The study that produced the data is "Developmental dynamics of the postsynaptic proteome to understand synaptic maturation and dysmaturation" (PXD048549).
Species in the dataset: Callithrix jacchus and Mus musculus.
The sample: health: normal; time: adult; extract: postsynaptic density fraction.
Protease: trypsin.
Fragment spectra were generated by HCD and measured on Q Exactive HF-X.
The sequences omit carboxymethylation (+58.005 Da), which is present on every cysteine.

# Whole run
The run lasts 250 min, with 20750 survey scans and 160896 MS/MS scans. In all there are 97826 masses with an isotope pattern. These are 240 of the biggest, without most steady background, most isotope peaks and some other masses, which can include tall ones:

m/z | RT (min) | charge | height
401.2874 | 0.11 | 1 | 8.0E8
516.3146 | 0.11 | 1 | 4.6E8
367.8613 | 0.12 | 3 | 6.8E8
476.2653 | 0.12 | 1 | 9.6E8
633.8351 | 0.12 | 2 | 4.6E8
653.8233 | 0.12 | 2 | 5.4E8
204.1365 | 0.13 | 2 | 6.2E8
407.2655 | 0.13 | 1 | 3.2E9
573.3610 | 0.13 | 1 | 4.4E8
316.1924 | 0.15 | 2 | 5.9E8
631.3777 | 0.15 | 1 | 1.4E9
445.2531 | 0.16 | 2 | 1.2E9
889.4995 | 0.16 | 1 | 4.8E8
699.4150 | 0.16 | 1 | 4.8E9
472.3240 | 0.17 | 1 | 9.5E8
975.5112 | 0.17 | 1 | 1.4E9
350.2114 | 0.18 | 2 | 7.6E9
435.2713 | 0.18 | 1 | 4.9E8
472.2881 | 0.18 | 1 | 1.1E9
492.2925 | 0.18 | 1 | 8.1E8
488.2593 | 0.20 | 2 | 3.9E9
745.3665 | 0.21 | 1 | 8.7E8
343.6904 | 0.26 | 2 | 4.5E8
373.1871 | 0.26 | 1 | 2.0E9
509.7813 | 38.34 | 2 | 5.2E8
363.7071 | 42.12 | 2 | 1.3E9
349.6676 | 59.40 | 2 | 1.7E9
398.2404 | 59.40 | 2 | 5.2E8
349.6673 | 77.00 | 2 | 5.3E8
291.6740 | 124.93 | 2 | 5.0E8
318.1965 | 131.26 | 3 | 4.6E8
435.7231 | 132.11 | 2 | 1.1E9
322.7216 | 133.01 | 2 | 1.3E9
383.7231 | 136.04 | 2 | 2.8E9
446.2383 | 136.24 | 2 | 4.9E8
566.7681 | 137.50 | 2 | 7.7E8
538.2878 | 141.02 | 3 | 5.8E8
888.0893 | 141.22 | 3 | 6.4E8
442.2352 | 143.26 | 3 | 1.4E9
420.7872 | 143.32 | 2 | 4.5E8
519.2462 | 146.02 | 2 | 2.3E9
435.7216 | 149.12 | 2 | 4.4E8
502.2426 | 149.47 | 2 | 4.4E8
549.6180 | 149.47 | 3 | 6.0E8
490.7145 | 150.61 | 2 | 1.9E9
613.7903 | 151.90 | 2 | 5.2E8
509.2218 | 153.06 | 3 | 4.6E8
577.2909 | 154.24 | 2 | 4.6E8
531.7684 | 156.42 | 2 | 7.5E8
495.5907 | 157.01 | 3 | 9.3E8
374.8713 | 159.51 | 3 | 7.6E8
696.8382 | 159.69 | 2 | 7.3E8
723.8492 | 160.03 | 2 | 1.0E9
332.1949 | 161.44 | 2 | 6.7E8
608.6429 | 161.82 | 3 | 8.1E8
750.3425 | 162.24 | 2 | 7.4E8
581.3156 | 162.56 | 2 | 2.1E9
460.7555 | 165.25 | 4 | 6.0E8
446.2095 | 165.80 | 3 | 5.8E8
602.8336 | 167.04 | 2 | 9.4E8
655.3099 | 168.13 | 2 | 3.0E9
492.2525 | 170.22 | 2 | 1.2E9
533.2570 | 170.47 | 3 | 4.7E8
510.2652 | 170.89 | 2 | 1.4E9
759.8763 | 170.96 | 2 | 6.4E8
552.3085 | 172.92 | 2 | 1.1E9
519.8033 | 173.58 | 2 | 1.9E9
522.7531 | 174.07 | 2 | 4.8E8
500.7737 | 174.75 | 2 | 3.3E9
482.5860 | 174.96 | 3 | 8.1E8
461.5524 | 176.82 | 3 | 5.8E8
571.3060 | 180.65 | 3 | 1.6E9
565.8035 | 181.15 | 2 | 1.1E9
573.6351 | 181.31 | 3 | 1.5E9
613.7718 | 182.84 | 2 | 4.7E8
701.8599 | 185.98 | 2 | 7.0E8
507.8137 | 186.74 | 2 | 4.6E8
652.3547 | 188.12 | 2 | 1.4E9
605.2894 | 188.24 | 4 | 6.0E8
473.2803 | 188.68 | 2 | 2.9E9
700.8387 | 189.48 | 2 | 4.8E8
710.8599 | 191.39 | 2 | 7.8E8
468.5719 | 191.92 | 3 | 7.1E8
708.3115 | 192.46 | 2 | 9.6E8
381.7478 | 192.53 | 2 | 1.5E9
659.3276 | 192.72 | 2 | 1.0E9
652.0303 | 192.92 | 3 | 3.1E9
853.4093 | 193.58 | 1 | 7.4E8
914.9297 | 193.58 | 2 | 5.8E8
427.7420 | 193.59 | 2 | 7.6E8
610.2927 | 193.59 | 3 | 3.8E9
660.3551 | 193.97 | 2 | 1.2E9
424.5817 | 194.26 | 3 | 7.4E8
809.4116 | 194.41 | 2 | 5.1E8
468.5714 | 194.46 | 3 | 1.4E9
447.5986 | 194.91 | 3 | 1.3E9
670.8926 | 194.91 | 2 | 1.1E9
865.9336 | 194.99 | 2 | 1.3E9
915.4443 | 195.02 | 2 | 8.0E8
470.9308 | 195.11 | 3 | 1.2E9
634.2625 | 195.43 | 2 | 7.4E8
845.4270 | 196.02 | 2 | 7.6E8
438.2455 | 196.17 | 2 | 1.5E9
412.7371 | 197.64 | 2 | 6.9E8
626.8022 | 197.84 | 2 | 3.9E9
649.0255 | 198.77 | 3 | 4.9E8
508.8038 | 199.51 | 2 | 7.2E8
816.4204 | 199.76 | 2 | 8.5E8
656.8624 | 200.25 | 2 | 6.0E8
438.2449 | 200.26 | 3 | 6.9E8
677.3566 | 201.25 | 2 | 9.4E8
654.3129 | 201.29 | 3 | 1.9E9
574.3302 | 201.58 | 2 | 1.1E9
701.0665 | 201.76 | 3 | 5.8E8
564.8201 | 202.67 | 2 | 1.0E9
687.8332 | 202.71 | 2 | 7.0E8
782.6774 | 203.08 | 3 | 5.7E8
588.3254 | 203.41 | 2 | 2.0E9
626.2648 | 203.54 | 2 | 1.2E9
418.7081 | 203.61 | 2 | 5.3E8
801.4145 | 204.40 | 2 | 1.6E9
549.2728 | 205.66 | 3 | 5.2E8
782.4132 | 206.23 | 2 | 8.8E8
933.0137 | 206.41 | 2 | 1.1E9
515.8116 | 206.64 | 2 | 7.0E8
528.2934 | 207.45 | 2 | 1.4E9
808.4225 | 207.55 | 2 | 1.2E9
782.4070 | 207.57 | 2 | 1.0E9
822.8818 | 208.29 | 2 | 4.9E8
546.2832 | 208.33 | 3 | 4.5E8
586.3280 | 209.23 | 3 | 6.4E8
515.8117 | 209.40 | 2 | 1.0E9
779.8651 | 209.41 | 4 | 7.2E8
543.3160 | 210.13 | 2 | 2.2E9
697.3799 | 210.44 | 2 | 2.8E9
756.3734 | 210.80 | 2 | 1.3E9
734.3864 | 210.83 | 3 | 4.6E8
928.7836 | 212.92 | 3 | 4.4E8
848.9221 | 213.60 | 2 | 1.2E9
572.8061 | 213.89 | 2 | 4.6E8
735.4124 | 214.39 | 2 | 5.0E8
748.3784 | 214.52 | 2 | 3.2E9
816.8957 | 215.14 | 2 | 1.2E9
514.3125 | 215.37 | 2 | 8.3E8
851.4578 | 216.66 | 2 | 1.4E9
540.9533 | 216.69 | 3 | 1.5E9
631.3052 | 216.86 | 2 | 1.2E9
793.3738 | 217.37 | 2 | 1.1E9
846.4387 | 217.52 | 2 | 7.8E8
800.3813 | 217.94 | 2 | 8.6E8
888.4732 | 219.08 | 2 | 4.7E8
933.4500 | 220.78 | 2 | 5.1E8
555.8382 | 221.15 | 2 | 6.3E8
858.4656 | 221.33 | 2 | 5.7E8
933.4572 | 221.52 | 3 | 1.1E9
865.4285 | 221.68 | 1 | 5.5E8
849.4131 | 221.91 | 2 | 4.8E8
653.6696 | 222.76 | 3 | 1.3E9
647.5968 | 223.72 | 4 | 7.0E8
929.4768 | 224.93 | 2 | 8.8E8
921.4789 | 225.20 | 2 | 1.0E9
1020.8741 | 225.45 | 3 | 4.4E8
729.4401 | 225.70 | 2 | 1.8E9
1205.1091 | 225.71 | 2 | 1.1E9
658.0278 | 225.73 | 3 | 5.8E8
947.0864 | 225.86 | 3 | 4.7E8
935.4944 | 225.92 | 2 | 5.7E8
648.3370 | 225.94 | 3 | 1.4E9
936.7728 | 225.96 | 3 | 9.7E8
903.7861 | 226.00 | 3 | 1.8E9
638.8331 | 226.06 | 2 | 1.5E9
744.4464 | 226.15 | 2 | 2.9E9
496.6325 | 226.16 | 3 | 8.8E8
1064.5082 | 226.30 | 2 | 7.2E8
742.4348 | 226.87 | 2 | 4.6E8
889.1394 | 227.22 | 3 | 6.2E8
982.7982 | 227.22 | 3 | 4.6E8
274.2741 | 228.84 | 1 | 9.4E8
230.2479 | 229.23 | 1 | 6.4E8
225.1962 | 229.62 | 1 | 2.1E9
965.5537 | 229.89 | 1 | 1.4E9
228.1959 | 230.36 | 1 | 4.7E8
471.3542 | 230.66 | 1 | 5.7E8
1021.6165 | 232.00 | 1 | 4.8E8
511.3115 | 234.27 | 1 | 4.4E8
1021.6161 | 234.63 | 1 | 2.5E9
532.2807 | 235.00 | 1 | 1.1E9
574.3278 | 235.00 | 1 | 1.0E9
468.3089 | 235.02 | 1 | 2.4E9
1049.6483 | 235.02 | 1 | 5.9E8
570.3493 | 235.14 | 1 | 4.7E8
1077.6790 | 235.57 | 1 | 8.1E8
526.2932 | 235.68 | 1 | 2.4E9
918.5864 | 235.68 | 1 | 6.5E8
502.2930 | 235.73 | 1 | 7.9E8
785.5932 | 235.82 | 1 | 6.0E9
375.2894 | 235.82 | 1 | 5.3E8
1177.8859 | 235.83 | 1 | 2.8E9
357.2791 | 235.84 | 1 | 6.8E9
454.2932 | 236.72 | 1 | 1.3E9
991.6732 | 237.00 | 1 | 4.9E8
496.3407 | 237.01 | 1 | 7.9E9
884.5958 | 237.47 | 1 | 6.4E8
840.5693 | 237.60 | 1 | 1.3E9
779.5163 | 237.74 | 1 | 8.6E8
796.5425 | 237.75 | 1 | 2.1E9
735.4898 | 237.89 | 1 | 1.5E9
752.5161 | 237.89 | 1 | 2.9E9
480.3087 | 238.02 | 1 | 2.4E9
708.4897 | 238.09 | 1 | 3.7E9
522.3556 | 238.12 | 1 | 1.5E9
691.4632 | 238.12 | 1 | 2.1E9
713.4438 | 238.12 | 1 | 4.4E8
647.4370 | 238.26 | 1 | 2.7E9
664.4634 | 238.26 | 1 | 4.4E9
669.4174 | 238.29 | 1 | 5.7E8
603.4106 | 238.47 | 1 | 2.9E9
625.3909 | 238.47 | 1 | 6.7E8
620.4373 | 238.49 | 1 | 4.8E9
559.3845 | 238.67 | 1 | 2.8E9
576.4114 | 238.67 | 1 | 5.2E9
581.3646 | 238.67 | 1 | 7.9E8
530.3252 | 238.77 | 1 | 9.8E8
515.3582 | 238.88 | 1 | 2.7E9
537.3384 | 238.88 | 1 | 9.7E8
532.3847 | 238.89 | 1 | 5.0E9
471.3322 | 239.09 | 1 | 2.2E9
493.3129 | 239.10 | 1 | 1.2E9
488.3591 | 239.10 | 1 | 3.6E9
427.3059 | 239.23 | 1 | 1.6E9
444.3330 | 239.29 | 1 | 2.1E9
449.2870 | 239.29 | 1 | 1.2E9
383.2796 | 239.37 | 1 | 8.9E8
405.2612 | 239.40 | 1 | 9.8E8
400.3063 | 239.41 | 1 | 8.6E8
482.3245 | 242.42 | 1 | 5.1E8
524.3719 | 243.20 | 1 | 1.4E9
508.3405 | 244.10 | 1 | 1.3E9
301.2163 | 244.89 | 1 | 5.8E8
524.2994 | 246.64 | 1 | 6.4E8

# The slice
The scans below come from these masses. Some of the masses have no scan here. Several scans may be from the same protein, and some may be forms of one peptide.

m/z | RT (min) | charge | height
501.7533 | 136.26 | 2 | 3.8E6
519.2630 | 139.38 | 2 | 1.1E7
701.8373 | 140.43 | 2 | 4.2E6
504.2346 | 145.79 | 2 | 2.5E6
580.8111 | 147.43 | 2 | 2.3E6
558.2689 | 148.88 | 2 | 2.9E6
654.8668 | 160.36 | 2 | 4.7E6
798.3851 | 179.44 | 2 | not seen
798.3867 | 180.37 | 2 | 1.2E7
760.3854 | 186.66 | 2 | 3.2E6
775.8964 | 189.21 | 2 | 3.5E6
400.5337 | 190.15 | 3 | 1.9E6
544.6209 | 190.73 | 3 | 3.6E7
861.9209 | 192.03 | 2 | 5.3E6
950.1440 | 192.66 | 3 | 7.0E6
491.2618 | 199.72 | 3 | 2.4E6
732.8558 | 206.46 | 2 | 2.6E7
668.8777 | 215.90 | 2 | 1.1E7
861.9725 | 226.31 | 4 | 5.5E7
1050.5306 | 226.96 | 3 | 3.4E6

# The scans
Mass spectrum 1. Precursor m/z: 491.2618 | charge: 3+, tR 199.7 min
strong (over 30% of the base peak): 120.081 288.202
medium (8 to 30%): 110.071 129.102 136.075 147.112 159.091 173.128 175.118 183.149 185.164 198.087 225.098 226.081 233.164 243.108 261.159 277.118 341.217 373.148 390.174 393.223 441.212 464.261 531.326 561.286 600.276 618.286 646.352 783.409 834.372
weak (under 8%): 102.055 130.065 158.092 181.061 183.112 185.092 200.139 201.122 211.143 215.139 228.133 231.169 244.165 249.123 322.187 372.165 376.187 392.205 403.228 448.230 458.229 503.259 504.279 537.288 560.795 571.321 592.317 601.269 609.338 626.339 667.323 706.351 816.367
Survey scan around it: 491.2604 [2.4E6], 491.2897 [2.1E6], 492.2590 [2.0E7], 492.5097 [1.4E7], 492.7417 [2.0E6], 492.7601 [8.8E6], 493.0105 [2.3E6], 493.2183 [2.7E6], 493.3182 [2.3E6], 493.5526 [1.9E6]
Peptide matches:
  KLFDYVNQAAFR: 0.99
Matched peaks:
* 120.081 = F immonium
* 136.075 = Y immonium
* 158.092 = y1-17
* 175.118 = y1
* 322.187 = y2
* 376.187 = internal-LFD
* 393.223 = y3
* 464.261 = y4
* 504.279 = b4
* 592.317 = y5

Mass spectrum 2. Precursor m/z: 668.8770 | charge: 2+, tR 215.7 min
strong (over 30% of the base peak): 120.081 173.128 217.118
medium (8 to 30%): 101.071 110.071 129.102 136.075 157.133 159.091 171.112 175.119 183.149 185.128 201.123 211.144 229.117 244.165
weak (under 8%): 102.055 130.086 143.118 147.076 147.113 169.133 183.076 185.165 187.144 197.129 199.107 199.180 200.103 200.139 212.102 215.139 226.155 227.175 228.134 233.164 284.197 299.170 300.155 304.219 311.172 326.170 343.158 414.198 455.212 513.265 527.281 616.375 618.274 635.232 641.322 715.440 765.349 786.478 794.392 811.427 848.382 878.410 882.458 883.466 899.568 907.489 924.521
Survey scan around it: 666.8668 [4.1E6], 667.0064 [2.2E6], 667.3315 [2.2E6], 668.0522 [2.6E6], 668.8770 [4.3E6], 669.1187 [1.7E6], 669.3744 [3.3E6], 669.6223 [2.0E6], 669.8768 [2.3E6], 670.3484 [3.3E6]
Peptide matches:
  AVINDIANLPVPT: 0.99
Matched peaks:
* 102.055 = y1-18
* 143.118 = a2
* 171.112 = b2
* 199.107 = y2-18
* 217.118 = y2
* 284.197 = b3
* 299.170 = internal-IAN
* 300.155 = internal-DIA
* 343.158 = internal-IND
* 414.198 = internal-NDIA
* 513.265 = b5
* 811.427 = b8
* 907.489 = b9-17
* 924.521 = b9

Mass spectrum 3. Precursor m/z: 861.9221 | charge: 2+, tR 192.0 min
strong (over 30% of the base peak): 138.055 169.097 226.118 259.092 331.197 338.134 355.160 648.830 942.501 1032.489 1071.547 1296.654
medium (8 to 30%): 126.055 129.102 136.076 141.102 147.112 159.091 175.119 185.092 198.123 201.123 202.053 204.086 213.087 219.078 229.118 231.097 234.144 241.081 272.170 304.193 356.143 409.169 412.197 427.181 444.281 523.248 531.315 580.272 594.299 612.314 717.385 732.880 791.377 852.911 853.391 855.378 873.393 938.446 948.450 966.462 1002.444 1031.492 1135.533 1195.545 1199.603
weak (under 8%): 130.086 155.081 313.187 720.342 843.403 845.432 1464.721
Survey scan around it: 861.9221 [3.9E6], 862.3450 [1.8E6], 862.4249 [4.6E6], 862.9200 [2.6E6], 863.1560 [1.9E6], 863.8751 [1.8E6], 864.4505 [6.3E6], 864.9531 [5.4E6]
Peptide matches:
  EEPAPQEPQWSLPSK: 0.99
Matched peaks:
* 129.102 = y1-18
* 130.086 = y1-17
* 141.102 = internal-PA-28
* 147.112 = y1
* 159.091 = W immonium
* 169.097 = internal-PA
* 185.092 = internal-PS
* 198.123 = internal-PQ-28
* 201.123 = internal-SL
* 226.118 = internal-PQ
* 231.097 = a2
* 234.144 = y2
* 241.081 = b2-18
* 259.092 = b2
* 313.187 = y3-18
* 331.197 = y3
* 338.134 = b3-18
* 355.160 = internal-PQE
* 356.143 = b3
* 409.169 = b4-18
* 412.197 = internal-PQW
* 427.181 = b4
* 444.281 = y4
* 523.248 = internal-PAPQE
* 531.315 = y5
* 580.272 = internal-PQEPQ
* 612.314 = internal-PQWSL
* 648.830 = y11(2+)
* 717.385 = y6
* 732.880 = y13(2+)
* 852.911 = precursor-18(2+)
* 942.501 = y8
* 1071.547 = y9
* 1199.603 = y10
* 1296.654 = y11

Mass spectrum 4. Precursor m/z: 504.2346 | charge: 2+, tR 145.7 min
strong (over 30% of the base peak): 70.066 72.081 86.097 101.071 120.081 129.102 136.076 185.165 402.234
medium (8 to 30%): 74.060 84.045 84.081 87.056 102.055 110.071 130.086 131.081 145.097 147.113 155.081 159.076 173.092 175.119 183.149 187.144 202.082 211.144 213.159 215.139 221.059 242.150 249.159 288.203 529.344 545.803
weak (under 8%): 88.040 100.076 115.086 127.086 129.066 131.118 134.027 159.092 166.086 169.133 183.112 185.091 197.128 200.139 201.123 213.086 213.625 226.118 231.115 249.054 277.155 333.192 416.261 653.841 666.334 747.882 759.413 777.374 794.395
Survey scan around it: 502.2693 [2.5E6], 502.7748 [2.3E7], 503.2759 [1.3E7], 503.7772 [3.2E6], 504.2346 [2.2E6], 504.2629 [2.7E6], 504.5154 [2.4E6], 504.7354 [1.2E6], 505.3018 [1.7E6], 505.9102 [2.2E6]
Peptide matches:
  SCNLQAWK: 0.90
Matched peaks:
* 84.045 = Q-17 immonium
* 84.081 = K-17 immonium
* 86.097 = L/I immonium
* 87.056 = N immonium
* 101.071 = Q immonium
* 129.102 = y1-18
* 130.086 = y1-17
* 147.113 = y1
* 159.092 = W immonium
* 221.059 = a2
* 249.054 = b2
* 333.192 = y2
* 759.413 = y6

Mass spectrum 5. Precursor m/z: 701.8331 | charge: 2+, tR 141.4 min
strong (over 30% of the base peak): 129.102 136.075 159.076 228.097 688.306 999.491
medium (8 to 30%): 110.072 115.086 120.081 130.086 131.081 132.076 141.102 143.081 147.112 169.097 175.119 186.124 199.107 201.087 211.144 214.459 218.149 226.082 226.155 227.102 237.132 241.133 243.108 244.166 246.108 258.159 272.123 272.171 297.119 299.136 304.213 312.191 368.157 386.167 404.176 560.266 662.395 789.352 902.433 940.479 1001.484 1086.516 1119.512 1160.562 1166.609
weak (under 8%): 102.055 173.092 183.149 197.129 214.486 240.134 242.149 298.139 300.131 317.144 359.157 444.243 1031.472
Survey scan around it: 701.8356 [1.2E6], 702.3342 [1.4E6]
Peptide matches:
  SASASPLTPCSAPR: 0.99
Matched peaks:
* 131.081 = a2
* 141.102 = internal-AP-28
* 159.076 = b2
* 169.097 = internal-AP
* 175.119 = y1
* 183.149 = internal-PL-28
* 199.107 = internal-TP
* 211.144 = internal-PL
* 228.097 = b3-18
* 246.108 = b3
* 272.171 = y2
* 299.136 = b4-18
* 312.191 = internal-PLT
* 317.144 = b4
* 386.167 = b5-18
* 404.176 = b5
* 688.306 = y6
* 789.352 = y7
* 902.433 = y8
* 999.491 = y9
* 1086.516 = y10

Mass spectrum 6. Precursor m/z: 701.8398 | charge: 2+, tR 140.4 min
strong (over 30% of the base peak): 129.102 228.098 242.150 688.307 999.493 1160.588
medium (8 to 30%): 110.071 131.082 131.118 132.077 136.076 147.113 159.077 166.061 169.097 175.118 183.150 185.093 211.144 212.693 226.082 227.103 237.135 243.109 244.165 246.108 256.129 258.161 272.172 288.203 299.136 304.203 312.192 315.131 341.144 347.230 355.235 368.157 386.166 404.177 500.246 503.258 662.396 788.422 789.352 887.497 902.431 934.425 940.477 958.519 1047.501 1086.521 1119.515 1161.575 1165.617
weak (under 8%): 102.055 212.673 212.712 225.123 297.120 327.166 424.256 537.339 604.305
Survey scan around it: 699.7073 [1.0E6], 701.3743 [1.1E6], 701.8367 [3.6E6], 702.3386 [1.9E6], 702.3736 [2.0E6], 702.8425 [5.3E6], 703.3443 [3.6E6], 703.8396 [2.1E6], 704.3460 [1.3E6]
The same precursor as scan 5. The peaks in common include that scan's b5, y1, y2, y6, y7, y8, y9 and y10.
Peptide matches:
  SASASPLTPCSAPR: 0.90
Matched peaks:
* 131.082 = a2
* 159.077 = b2
* 175.118 = y1
* 228.098 = b3-18
* 246.108 = b3
* 256.129 = internal-ASP
* 272.172 = y2
* 299.136 = b4-18
* 312.192 = internal-PLT
* 386.166 = b5-18
* 404.177 = b5
* 500.246 = y9(2+)
* 688.307 = y6
* 789.352 = y7
* 902.431 = y8
* 999.493 = y9
* 1086.521 = y10

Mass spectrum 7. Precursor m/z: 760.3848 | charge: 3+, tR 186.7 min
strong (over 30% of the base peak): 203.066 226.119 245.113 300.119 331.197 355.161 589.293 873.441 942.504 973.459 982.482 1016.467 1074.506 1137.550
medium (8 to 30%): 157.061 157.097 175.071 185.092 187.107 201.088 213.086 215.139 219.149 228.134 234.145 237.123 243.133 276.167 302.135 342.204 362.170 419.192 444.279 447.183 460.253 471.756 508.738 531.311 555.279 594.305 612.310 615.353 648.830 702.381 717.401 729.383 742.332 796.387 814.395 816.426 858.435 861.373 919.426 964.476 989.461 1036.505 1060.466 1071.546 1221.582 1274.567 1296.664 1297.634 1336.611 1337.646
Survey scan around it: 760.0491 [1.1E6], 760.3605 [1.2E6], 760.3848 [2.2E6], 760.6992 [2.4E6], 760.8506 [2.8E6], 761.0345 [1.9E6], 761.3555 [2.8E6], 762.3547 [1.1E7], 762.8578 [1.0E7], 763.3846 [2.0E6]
Peptide matches:
  EAVQKEEPAPQEPQWSLPSK picked at isotope +1: 0.99
Matched peaks:
* 157.097 = y3-18(2+)
* 201.088 = b2
* 234.145 = y2
* 331.197 = y3
* 355.161 = internal-PQE
* 444.279 = y4
* 471.756 = y8(2+)
* 531.311 = y5
* 612.310 = internal-PQWSL
* 648.830 = y11(2+)
* 717.401 = y6
* 796.387 = b7-18
* 814.395 = b7
* 942.504 = y8
* 964.476 = b9-18
* 982.482 = b9
* 1071.546 = y9
* 1296.664 = y11

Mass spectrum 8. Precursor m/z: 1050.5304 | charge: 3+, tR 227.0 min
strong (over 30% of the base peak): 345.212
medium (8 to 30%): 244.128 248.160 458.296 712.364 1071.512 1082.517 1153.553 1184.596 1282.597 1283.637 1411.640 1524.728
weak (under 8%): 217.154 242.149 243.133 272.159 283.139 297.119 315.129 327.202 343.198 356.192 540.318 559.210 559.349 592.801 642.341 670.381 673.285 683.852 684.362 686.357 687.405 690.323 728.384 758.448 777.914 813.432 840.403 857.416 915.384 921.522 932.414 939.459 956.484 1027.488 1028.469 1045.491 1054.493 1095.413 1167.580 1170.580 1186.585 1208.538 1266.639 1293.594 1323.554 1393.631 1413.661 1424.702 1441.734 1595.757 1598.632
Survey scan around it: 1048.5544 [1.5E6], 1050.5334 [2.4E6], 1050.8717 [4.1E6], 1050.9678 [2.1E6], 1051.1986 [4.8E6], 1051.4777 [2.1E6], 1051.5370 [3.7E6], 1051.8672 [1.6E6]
Peptide matches:
  LAINQGMEVDLVTGLAIEEACYAQTIPTK: 0.99
Matched peaks:
* 242.149 = internal-GLA
* 243.133 = internal-IE
* 248.160 = y2
* 272.159 = internal-TGL
* 327.202 = y3-18
* 343.198 = internal-QTI
* 345.212 = y3
* 356.192 = internal-INQ
* 458.296 = y4
* 540.318 = b5
* 559.349 = y5
* 670.381 = y6-17
* 687.405 = y6
* 728.384 = b7
* 758.448 = y7
* 857.416 = b8
* 939.459 = b9-17
* 956.484 = b9
* 1054.493 = b10-17
* 1071.512 = b10
* 1082.517 = y9
* 1153.553 = y10
* 1167.580 = b11-17
* 1184.596 = b11
* 1266.639 = b12-17
* 1282.597 = y11
* 1393.631 = y12-18
* 1411.640 = y12
* 1424.702 = b14-17
* 1441.734 = b14
* 1524.728 = y13
* 1595.757 = y14

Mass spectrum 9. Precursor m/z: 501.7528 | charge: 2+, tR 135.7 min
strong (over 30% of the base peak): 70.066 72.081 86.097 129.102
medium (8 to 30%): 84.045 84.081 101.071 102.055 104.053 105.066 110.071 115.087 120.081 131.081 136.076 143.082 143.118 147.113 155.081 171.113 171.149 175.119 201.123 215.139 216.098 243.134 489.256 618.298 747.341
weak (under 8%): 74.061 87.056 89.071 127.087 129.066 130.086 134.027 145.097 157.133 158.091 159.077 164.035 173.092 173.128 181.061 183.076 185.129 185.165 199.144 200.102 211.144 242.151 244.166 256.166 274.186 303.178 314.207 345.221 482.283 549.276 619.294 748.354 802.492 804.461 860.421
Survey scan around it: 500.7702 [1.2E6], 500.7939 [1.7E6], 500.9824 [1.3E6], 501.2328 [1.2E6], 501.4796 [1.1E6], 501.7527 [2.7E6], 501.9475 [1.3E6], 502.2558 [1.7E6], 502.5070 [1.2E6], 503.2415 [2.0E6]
Peptide matches:
  AALEEWQR: 0.99
Matched peaks:
* 84.045 = E-18 immonium
* 86.097 = L/I immonium
* 101.071 = Q immonium
* 102.055 = E immonium
* 115.087 = a2
* 143.082 = b2
* 158.091 = y1-17
* 175.119 = y1
* 256.166 = b3
* 303.178 = y2
* 489.256 = y3
* 618.298 = y4
* 747.341 = y5
* 860.421 = y6

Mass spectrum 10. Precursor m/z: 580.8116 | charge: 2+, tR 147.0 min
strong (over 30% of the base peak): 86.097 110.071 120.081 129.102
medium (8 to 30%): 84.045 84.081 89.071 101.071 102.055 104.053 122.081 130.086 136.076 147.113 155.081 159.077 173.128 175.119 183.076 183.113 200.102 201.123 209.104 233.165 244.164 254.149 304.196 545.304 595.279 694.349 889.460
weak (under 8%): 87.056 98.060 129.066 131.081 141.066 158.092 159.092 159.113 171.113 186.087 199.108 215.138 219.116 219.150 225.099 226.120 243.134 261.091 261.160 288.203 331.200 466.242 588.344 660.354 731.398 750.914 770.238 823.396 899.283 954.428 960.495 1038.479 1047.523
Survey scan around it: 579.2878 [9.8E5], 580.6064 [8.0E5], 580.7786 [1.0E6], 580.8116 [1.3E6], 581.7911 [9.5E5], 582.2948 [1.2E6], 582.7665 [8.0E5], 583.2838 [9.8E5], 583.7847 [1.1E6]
Peptide matches:
  LSASAASELSPK: 0.99
Matched peaks:
* 84.045 = E-18 immonium
* 84.081 = K-17 immonium
* 86.097 = L/I immonium
* 102.055 = E immonium
* 129.102 = y1-18
* 130.086 = y1-17
* 147.113 = y1
* 173.128 = a2
* 183.113 = b2-18
* 201.123 = b2
* 244.164 = y2
* 254.149 = b3-18
* 331.200 = y3
* 660.354 = y6
* 731.398 = y7
* 889.460 = y9
* 960.495 = y10
* 1047.523 = y11

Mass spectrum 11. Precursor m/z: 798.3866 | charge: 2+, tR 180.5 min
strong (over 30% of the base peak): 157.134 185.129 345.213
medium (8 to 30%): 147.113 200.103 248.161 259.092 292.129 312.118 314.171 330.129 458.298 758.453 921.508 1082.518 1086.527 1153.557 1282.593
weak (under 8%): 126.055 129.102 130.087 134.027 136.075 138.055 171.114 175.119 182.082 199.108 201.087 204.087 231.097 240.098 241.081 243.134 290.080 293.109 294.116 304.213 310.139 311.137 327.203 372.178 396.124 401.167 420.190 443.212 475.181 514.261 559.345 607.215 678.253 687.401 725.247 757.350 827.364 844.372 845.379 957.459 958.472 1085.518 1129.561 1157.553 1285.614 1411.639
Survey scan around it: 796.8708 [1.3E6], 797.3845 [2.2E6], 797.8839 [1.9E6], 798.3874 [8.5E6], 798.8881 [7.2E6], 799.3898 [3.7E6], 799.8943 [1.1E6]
Relative to scan 8, this peptide measures about 1553.81 Da lighter. Shared peaks include that scan's y3, y4, y5, y6, y9, y10, y11 and y12.
Peptide matches:
  AIEEACYAQTIPTK: 0.99
Matched peaks:
* 129.102 = y1-18
* 130.087 = y1-17
* 136.075 = Y immonium
* 147.113 = y1
* 157.134 = a2
* 171.114 = internal-PT-28
* 185.129 = b2
* 199.108 = internal-PT
* 200.103 = internal-AQ
* 201.087 = internal-EA
* 231.097 = internal-EE-28
* 241.081 = internal-EE-18
* 243.134 = internal-IE
* 248.161 = y2
* 259.092 = internal-EE
* 312.118 = internal-EEA-18
* 314.171 = b3
* 327.203 = y3-18
* 330.129 = internal-EEA
* 345.213 = y3
* 372.178 = internal-IEE
* 396.124 = internal-ACY
* 443.212 = b4
* 458.298 = y4
* 559.345 = y5
* 687.401 = y6
* 921.508 = y8
* 1082.518 = y9
* 1153.557 = y10
* 1282.593 = y11
* 1411.639 = y12

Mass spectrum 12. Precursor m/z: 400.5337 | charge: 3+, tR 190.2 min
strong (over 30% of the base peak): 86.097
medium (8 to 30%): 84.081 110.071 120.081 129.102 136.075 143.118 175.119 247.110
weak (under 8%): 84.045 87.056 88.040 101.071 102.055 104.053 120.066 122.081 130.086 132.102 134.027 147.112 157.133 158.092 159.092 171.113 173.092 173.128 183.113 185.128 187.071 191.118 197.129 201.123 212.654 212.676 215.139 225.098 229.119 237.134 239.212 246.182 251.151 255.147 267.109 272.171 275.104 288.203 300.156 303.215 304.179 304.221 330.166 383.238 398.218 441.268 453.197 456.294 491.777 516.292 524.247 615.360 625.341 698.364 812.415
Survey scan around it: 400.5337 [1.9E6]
Peptide matches:
  LCLNWEHVK: 0.98
Matched peaks:
* 84.045 = E-18 immonium
* 84.081 = K-17 immonium
* 86.097 = L/I immonium
* 87.056 = N immonium
* 102.055 = E immonium
* 110.071 = H immonium
* 129.102 = y1-18
* 130.086 = y1-17
* 147.112 = y1
* 159.092 = W immonium
* 237.134 = internal-HV
* 246.182 = y2
* 247.110 = a2
* 267.109 = internal-EH
* 275.104 = b2
* 383.238 = y3
* 698.364 = y5
* 812.415 = y6

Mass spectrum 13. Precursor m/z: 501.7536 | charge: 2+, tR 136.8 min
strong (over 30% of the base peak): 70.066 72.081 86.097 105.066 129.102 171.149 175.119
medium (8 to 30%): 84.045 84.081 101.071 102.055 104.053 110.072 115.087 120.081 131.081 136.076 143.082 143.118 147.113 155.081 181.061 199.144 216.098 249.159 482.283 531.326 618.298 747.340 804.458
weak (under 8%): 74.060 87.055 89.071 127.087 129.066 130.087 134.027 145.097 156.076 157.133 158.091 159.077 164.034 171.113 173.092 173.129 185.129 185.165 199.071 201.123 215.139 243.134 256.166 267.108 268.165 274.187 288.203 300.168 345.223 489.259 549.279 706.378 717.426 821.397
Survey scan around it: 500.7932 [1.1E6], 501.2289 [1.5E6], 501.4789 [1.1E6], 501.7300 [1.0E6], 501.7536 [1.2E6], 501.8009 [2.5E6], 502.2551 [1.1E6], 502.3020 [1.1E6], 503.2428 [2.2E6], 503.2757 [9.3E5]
The same precursor as scan 9. Recurring here: scan 9's b2, b3, y1, y3, y4 and y5.
Peptide matches:
  AALEEWQR: 0.99
Matched peaks:
* 84.045 = E-18 immonium
* 86.097 = L/I immonium
* 101.071 = Q immonium
* 102.055 = E immonium
* 115.087 = a2
* 143.082 = b2
* 158.091 = y1-17
* 175.119 = y1
* 256.166 = b3
* 489.259 = y3
* 618.298 = y4
* 747.340 = y5
Looks chimeric with: SQPGLCNMYKDSHHAVR, 4+, precursor 500.98. Ions: b2 216.098, y2 274.187, y3 345.223, y4 482.283, y6 706.378, y7 821.397

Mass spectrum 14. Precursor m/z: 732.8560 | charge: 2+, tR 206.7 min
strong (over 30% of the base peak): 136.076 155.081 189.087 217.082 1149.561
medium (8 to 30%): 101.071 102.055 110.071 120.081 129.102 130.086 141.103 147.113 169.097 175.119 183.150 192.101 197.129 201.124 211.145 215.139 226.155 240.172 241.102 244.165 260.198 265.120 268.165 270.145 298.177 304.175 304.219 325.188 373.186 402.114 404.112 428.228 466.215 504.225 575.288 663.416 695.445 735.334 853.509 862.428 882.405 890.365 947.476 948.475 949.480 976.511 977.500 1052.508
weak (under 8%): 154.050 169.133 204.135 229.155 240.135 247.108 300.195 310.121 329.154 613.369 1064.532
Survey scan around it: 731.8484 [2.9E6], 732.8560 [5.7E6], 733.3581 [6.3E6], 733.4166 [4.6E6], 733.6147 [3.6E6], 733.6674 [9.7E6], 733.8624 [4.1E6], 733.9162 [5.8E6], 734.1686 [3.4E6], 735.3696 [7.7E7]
Peptide matches:
  SEVPGIFCAGADLK: 0.99
Matched peaks:
* 102.055 = E immonium
* 120.081 = F immonium
* 129.102 = y1-18
* 130.086 = y1-17
* 147.113 = y1
* 189.087 = a2
* 217.082 = b2
* 260.198 = y2
* 268.165 = internal-PGI
* 575.288 = y11(2+)
* 735.334 = y7
* 882.405 = y8
* 1052.508 = y10
* 1149.561 = y11

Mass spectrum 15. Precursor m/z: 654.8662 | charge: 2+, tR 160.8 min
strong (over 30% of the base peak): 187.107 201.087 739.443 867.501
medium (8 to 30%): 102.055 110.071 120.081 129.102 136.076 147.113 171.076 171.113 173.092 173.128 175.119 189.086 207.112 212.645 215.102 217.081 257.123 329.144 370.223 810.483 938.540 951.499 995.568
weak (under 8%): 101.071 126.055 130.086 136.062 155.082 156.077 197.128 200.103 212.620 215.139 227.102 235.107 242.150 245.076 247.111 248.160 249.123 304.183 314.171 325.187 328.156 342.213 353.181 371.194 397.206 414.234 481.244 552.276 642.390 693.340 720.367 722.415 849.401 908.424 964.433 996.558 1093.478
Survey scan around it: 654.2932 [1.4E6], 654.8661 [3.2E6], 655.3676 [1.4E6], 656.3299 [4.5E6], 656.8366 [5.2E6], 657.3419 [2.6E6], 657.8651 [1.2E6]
Peptide matches:
  AELGAGAPPAVVTR: 0.99
Matched peaks:
* 102.055 = E immonium
* 171.113 = internal-LG
* 173.092 = a2
* 175.119 = y1
* 200.103 = internal-AGA
* 201.087 = b2
* 242.150 = internal-LGA
* 257.123 = internal-GAGA
* 314.171 = b3
* 353.181 = b4-18
* 370.223 = y7(2+)
* 371.194 = b4
* 481.244 = b6-18
* 552.276 = b7-18
* 642.390 = y6
* 722.415 = y7-17
* 739.443 = y7
* 810.483 = y8
* 867.501 = y9
* 938.540 = y10
* 995.568 = y11

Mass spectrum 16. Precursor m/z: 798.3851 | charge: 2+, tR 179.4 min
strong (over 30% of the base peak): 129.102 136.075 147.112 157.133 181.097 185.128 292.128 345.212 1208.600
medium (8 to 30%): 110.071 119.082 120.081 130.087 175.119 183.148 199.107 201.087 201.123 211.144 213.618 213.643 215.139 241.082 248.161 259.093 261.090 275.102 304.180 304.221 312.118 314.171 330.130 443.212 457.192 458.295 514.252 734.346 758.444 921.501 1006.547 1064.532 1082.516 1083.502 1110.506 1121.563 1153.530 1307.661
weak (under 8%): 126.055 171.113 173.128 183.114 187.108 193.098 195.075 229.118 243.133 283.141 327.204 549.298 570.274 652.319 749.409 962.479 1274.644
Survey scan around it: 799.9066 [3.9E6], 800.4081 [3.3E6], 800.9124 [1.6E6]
Same precursor as scan 11. Shared peaks include that scan's b3, b4, y1, y2, y3, y4, y8 and y9.
Peptide matches:
  AIEEACYAQTIPTK: 0.99
Matched peaks:
* 129.102 = y1-18
* 130.087 = y1-17
* 136.075 = Y immonium
* 147.112 = y1
* 157.133 = a2
* 185.128 = b2
* 248.161 = y2
* 312.118 = internal-EEA-18
* 314.171 = b3
* 327.204 = y3-18
* 330.130 = internal-EEA
* 345.212 = y3
* 443.212 = b4
* 458.295 = y4
* 514.252 = b5
* 758.444 = y7
* 921.501 = y8
* 1082.516 = y9

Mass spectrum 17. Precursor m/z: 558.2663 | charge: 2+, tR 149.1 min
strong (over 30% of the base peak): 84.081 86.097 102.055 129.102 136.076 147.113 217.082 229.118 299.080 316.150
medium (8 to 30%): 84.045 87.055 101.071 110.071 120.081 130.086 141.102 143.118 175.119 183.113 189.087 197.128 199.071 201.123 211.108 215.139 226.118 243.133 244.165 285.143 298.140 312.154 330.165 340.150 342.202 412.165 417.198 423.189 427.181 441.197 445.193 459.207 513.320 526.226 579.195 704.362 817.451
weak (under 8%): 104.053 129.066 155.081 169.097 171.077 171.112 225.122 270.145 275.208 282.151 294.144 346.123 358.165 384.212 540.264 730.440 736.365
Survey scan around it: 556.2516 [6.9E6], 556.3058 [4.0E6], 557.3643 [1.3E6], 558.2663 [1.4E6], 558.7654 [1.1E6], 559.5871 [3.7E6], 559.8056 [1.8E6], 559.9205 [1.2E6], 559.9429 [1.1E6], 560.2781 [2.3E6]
Peptide matches:
  CHLVLCSPK: 0.99
Matched peaks:
* 84.081 = K-17 immonium
* 86.097 = L/I immonium
* 110.071 = H immonium
* 129.102 = y1-18
* 130.086 = y1-17
* 147.113 = y1
* 244.165 = y2
* 294.144 = y5-18(2+)
* 299.080 = b2
* 412.165 = b3
* 704.362 = y6
* 817.451 = y7

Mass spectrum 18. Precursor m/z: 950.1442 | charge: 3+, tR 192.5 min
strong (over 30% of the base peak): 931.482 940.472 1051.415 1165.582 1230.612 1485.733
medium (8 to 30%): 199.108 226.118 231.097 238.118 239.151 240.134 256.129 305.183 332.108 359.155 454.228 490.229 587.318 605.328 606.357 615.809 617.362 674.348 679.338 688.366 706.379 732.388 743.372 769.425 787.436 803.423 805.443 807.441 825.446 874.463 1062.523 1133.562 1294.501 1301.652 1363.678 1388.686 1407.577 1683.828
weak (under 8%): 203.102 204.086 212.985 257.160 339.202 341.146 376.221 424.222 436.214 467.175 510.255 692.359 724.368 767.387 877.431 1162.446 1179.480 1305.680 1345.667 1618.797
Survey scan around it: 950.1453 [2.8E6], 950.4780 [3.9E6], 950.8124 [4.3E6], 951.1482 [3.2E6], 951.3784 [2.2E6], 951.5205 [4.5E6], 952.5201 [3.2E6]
Peptide matches: unassigned

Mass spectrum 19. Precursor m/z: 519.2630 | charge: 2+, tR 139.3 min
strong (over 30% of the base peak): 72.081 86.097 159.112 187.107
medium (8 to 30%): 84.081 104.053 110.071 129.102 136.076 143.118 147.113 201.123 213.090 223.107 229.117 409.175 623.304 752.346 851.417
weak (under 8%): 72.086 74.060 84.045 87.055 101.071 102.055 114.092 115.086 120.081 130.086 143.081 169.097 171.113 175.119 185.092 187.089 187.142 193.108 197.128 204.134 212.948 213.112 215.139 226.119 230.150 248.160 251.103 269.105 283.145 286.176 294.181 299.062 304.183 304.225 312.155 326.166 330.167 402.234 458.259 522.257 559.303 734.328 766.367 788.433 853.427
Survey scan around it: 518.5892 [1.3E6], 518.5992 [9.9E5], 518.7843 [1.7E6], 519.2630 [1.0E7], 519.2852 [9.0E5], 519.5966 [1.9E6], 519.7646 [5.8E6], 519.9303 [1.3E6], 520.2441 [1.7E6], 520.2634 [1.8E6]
Peptide matches:
  SVVETLCTK: 0.99
Matched peaks:
* 72.081 = V immonium
* 74.060 = T immonium
* 84.045 = E-18 immonium
* 84.081 = K-17 immonium
* 86.097 = L/I immonium
* 102.055 = E immonium
* 129.102 = y1-18
* 130.086 = y1-17
* 147.113 = y1
* 159.112 = a2
* 169.097 = b2-18
* 187.107 = b2
* 187.142 = internal-TL-28
* 197.128 = internal-TL-18
* 201.123 = internal-VE-28
* 215.139 = internal-TL
* 229.117 = internal-VE
* 230.150 = y2-18
* 248.160 = y2
* 286.176 = b3
* 312.155 = y5(2+)
* 330.167 = internal-VET
* 409.175 = y3
* 522.257 = y4
* 623.304 = y5
* 752.346 = y6
* 851.417 = y7

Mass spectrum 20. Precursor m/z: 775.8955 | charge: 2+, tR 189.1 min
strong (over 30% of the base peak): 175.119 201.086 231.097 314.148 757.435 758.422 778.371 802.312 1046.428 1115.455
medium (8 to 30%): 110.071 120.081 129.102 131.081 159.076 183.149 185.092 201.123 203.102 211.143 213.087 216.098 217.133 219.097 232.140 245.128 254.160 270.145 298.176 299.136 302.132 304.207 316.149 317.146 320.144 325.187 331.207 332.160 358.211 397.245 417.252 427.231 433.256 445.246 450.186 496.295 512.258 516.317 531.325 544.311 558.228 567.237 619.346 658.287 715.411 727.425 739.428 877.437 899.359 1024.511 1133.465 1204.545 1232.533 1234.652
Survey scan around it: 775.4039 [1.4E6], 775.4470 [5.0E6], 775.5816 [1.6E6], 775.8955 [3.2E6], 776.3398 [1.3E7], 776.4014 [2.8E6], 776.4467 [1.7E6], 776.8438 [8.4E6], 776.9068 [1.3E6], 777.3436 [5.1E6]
Peptide matches:
  SAGTPIFVPEQGGYK: 0.90
Matched peaks:
* 120.081 = F immonium
* 129.102 = y1-18
* 131.081 = a2
* 159.076 = b2
* 216.098 = b3
* 299.136 = b4-18
* 317.146 = b4
* 778.371 = y7
* 877.437 = y8
* 1024.511 = y9
* 1234.652 = y11

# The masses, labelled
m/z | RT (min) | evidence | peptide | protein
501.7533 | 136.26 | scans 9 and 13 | AALEEWQR | MAP7D1
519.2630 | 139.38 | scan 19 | SVVETLCTK | INPP5A
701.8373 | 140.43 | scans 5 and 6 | SASASPLTPCSAPR | MAP7D1
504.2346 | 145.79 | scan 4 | SCNLQAWK | MCAT
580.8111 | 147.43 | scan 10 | LSASAASELSPK | MAP7D1
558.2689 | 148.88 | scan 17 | CHLVLCSPK | TRAF3
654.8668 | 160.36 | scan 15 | AELGAGAPPAVVTR | MAP7D1
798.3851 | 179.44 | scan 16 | AIEEACYAQTIPTK | Methylglutaconyl-CoA hydratase, mitochondrial (F7ISC3)
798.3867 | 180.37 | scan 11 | AIEEACYAQTIPTK | Methylglutaconyl-CoA hydratase, mitochondrial (F7ISC3)
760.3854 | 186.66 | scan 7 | EAVQKEEPAPQEPQWSLPSK picked at isotope +1 | MAP7D1
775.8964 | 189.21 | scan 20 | SAGTPIFVPEQGGYK | TRAF3
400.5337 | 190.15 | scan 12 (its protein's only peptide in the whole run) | LCLNWEHVK | Cntn6 (rests on one peptide)
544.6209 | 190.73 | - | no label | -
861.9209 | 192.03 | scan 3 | EEPAPQEPQWSLPSK | MAP7D1
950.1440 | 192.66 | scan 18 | no label | -
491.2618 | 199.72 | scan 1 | KLFDYVNQAAFR | INPP5A
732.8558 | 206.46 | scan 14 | SEVPGIFCAGADLK | Methylglutaconyl-CoA hydratase, mitochondrial (F7ISC3)
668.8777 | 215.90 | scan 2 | AVINDIANLPVPT | Methylglutaconyl-CoA hydratase, mitochondrial (F7ISC3)
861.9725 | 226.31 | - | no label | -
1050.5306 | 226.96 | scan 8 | LAINQGMEVDLVTGLAIEEACYAQTIPTK | Methylglutaconyl-CoA hydratase, mitochondrial (F7ISC3)

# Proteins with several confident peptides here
- Scans 1 and 19: 2 peptides of inositol-polyphosphate 5-phosphatase (INPP5A, A0A8I3WNK0). These scans cover residues 241-249 and 284-295 of its 434 residues.
- Scans 2, 8, 11, 14 and 16: 4 peptides of Methylglutaconyl-CoA hydratase, mitochondrial (LOC100395767, F7ISC3). These scans cover residues 131-144, 163-175 and 291-319 of its 339 residues.
- Scans 3, 5, 6, 7, 9, 10, 13 and 15: 6 peptides of MAP7 domain containing 1 (MAP7D1, A0A5F4W0Y0). These scans cover residues 7-20, 194-201, 364-377, 451-462 and 759-778 of its 841 residues.
- Scans 17 and 20: 2 peptides of TNF receptor-associated factor (TRAF3, F7IEC2). These scans cover residues 26-40 and 56-64 of its 568 residues.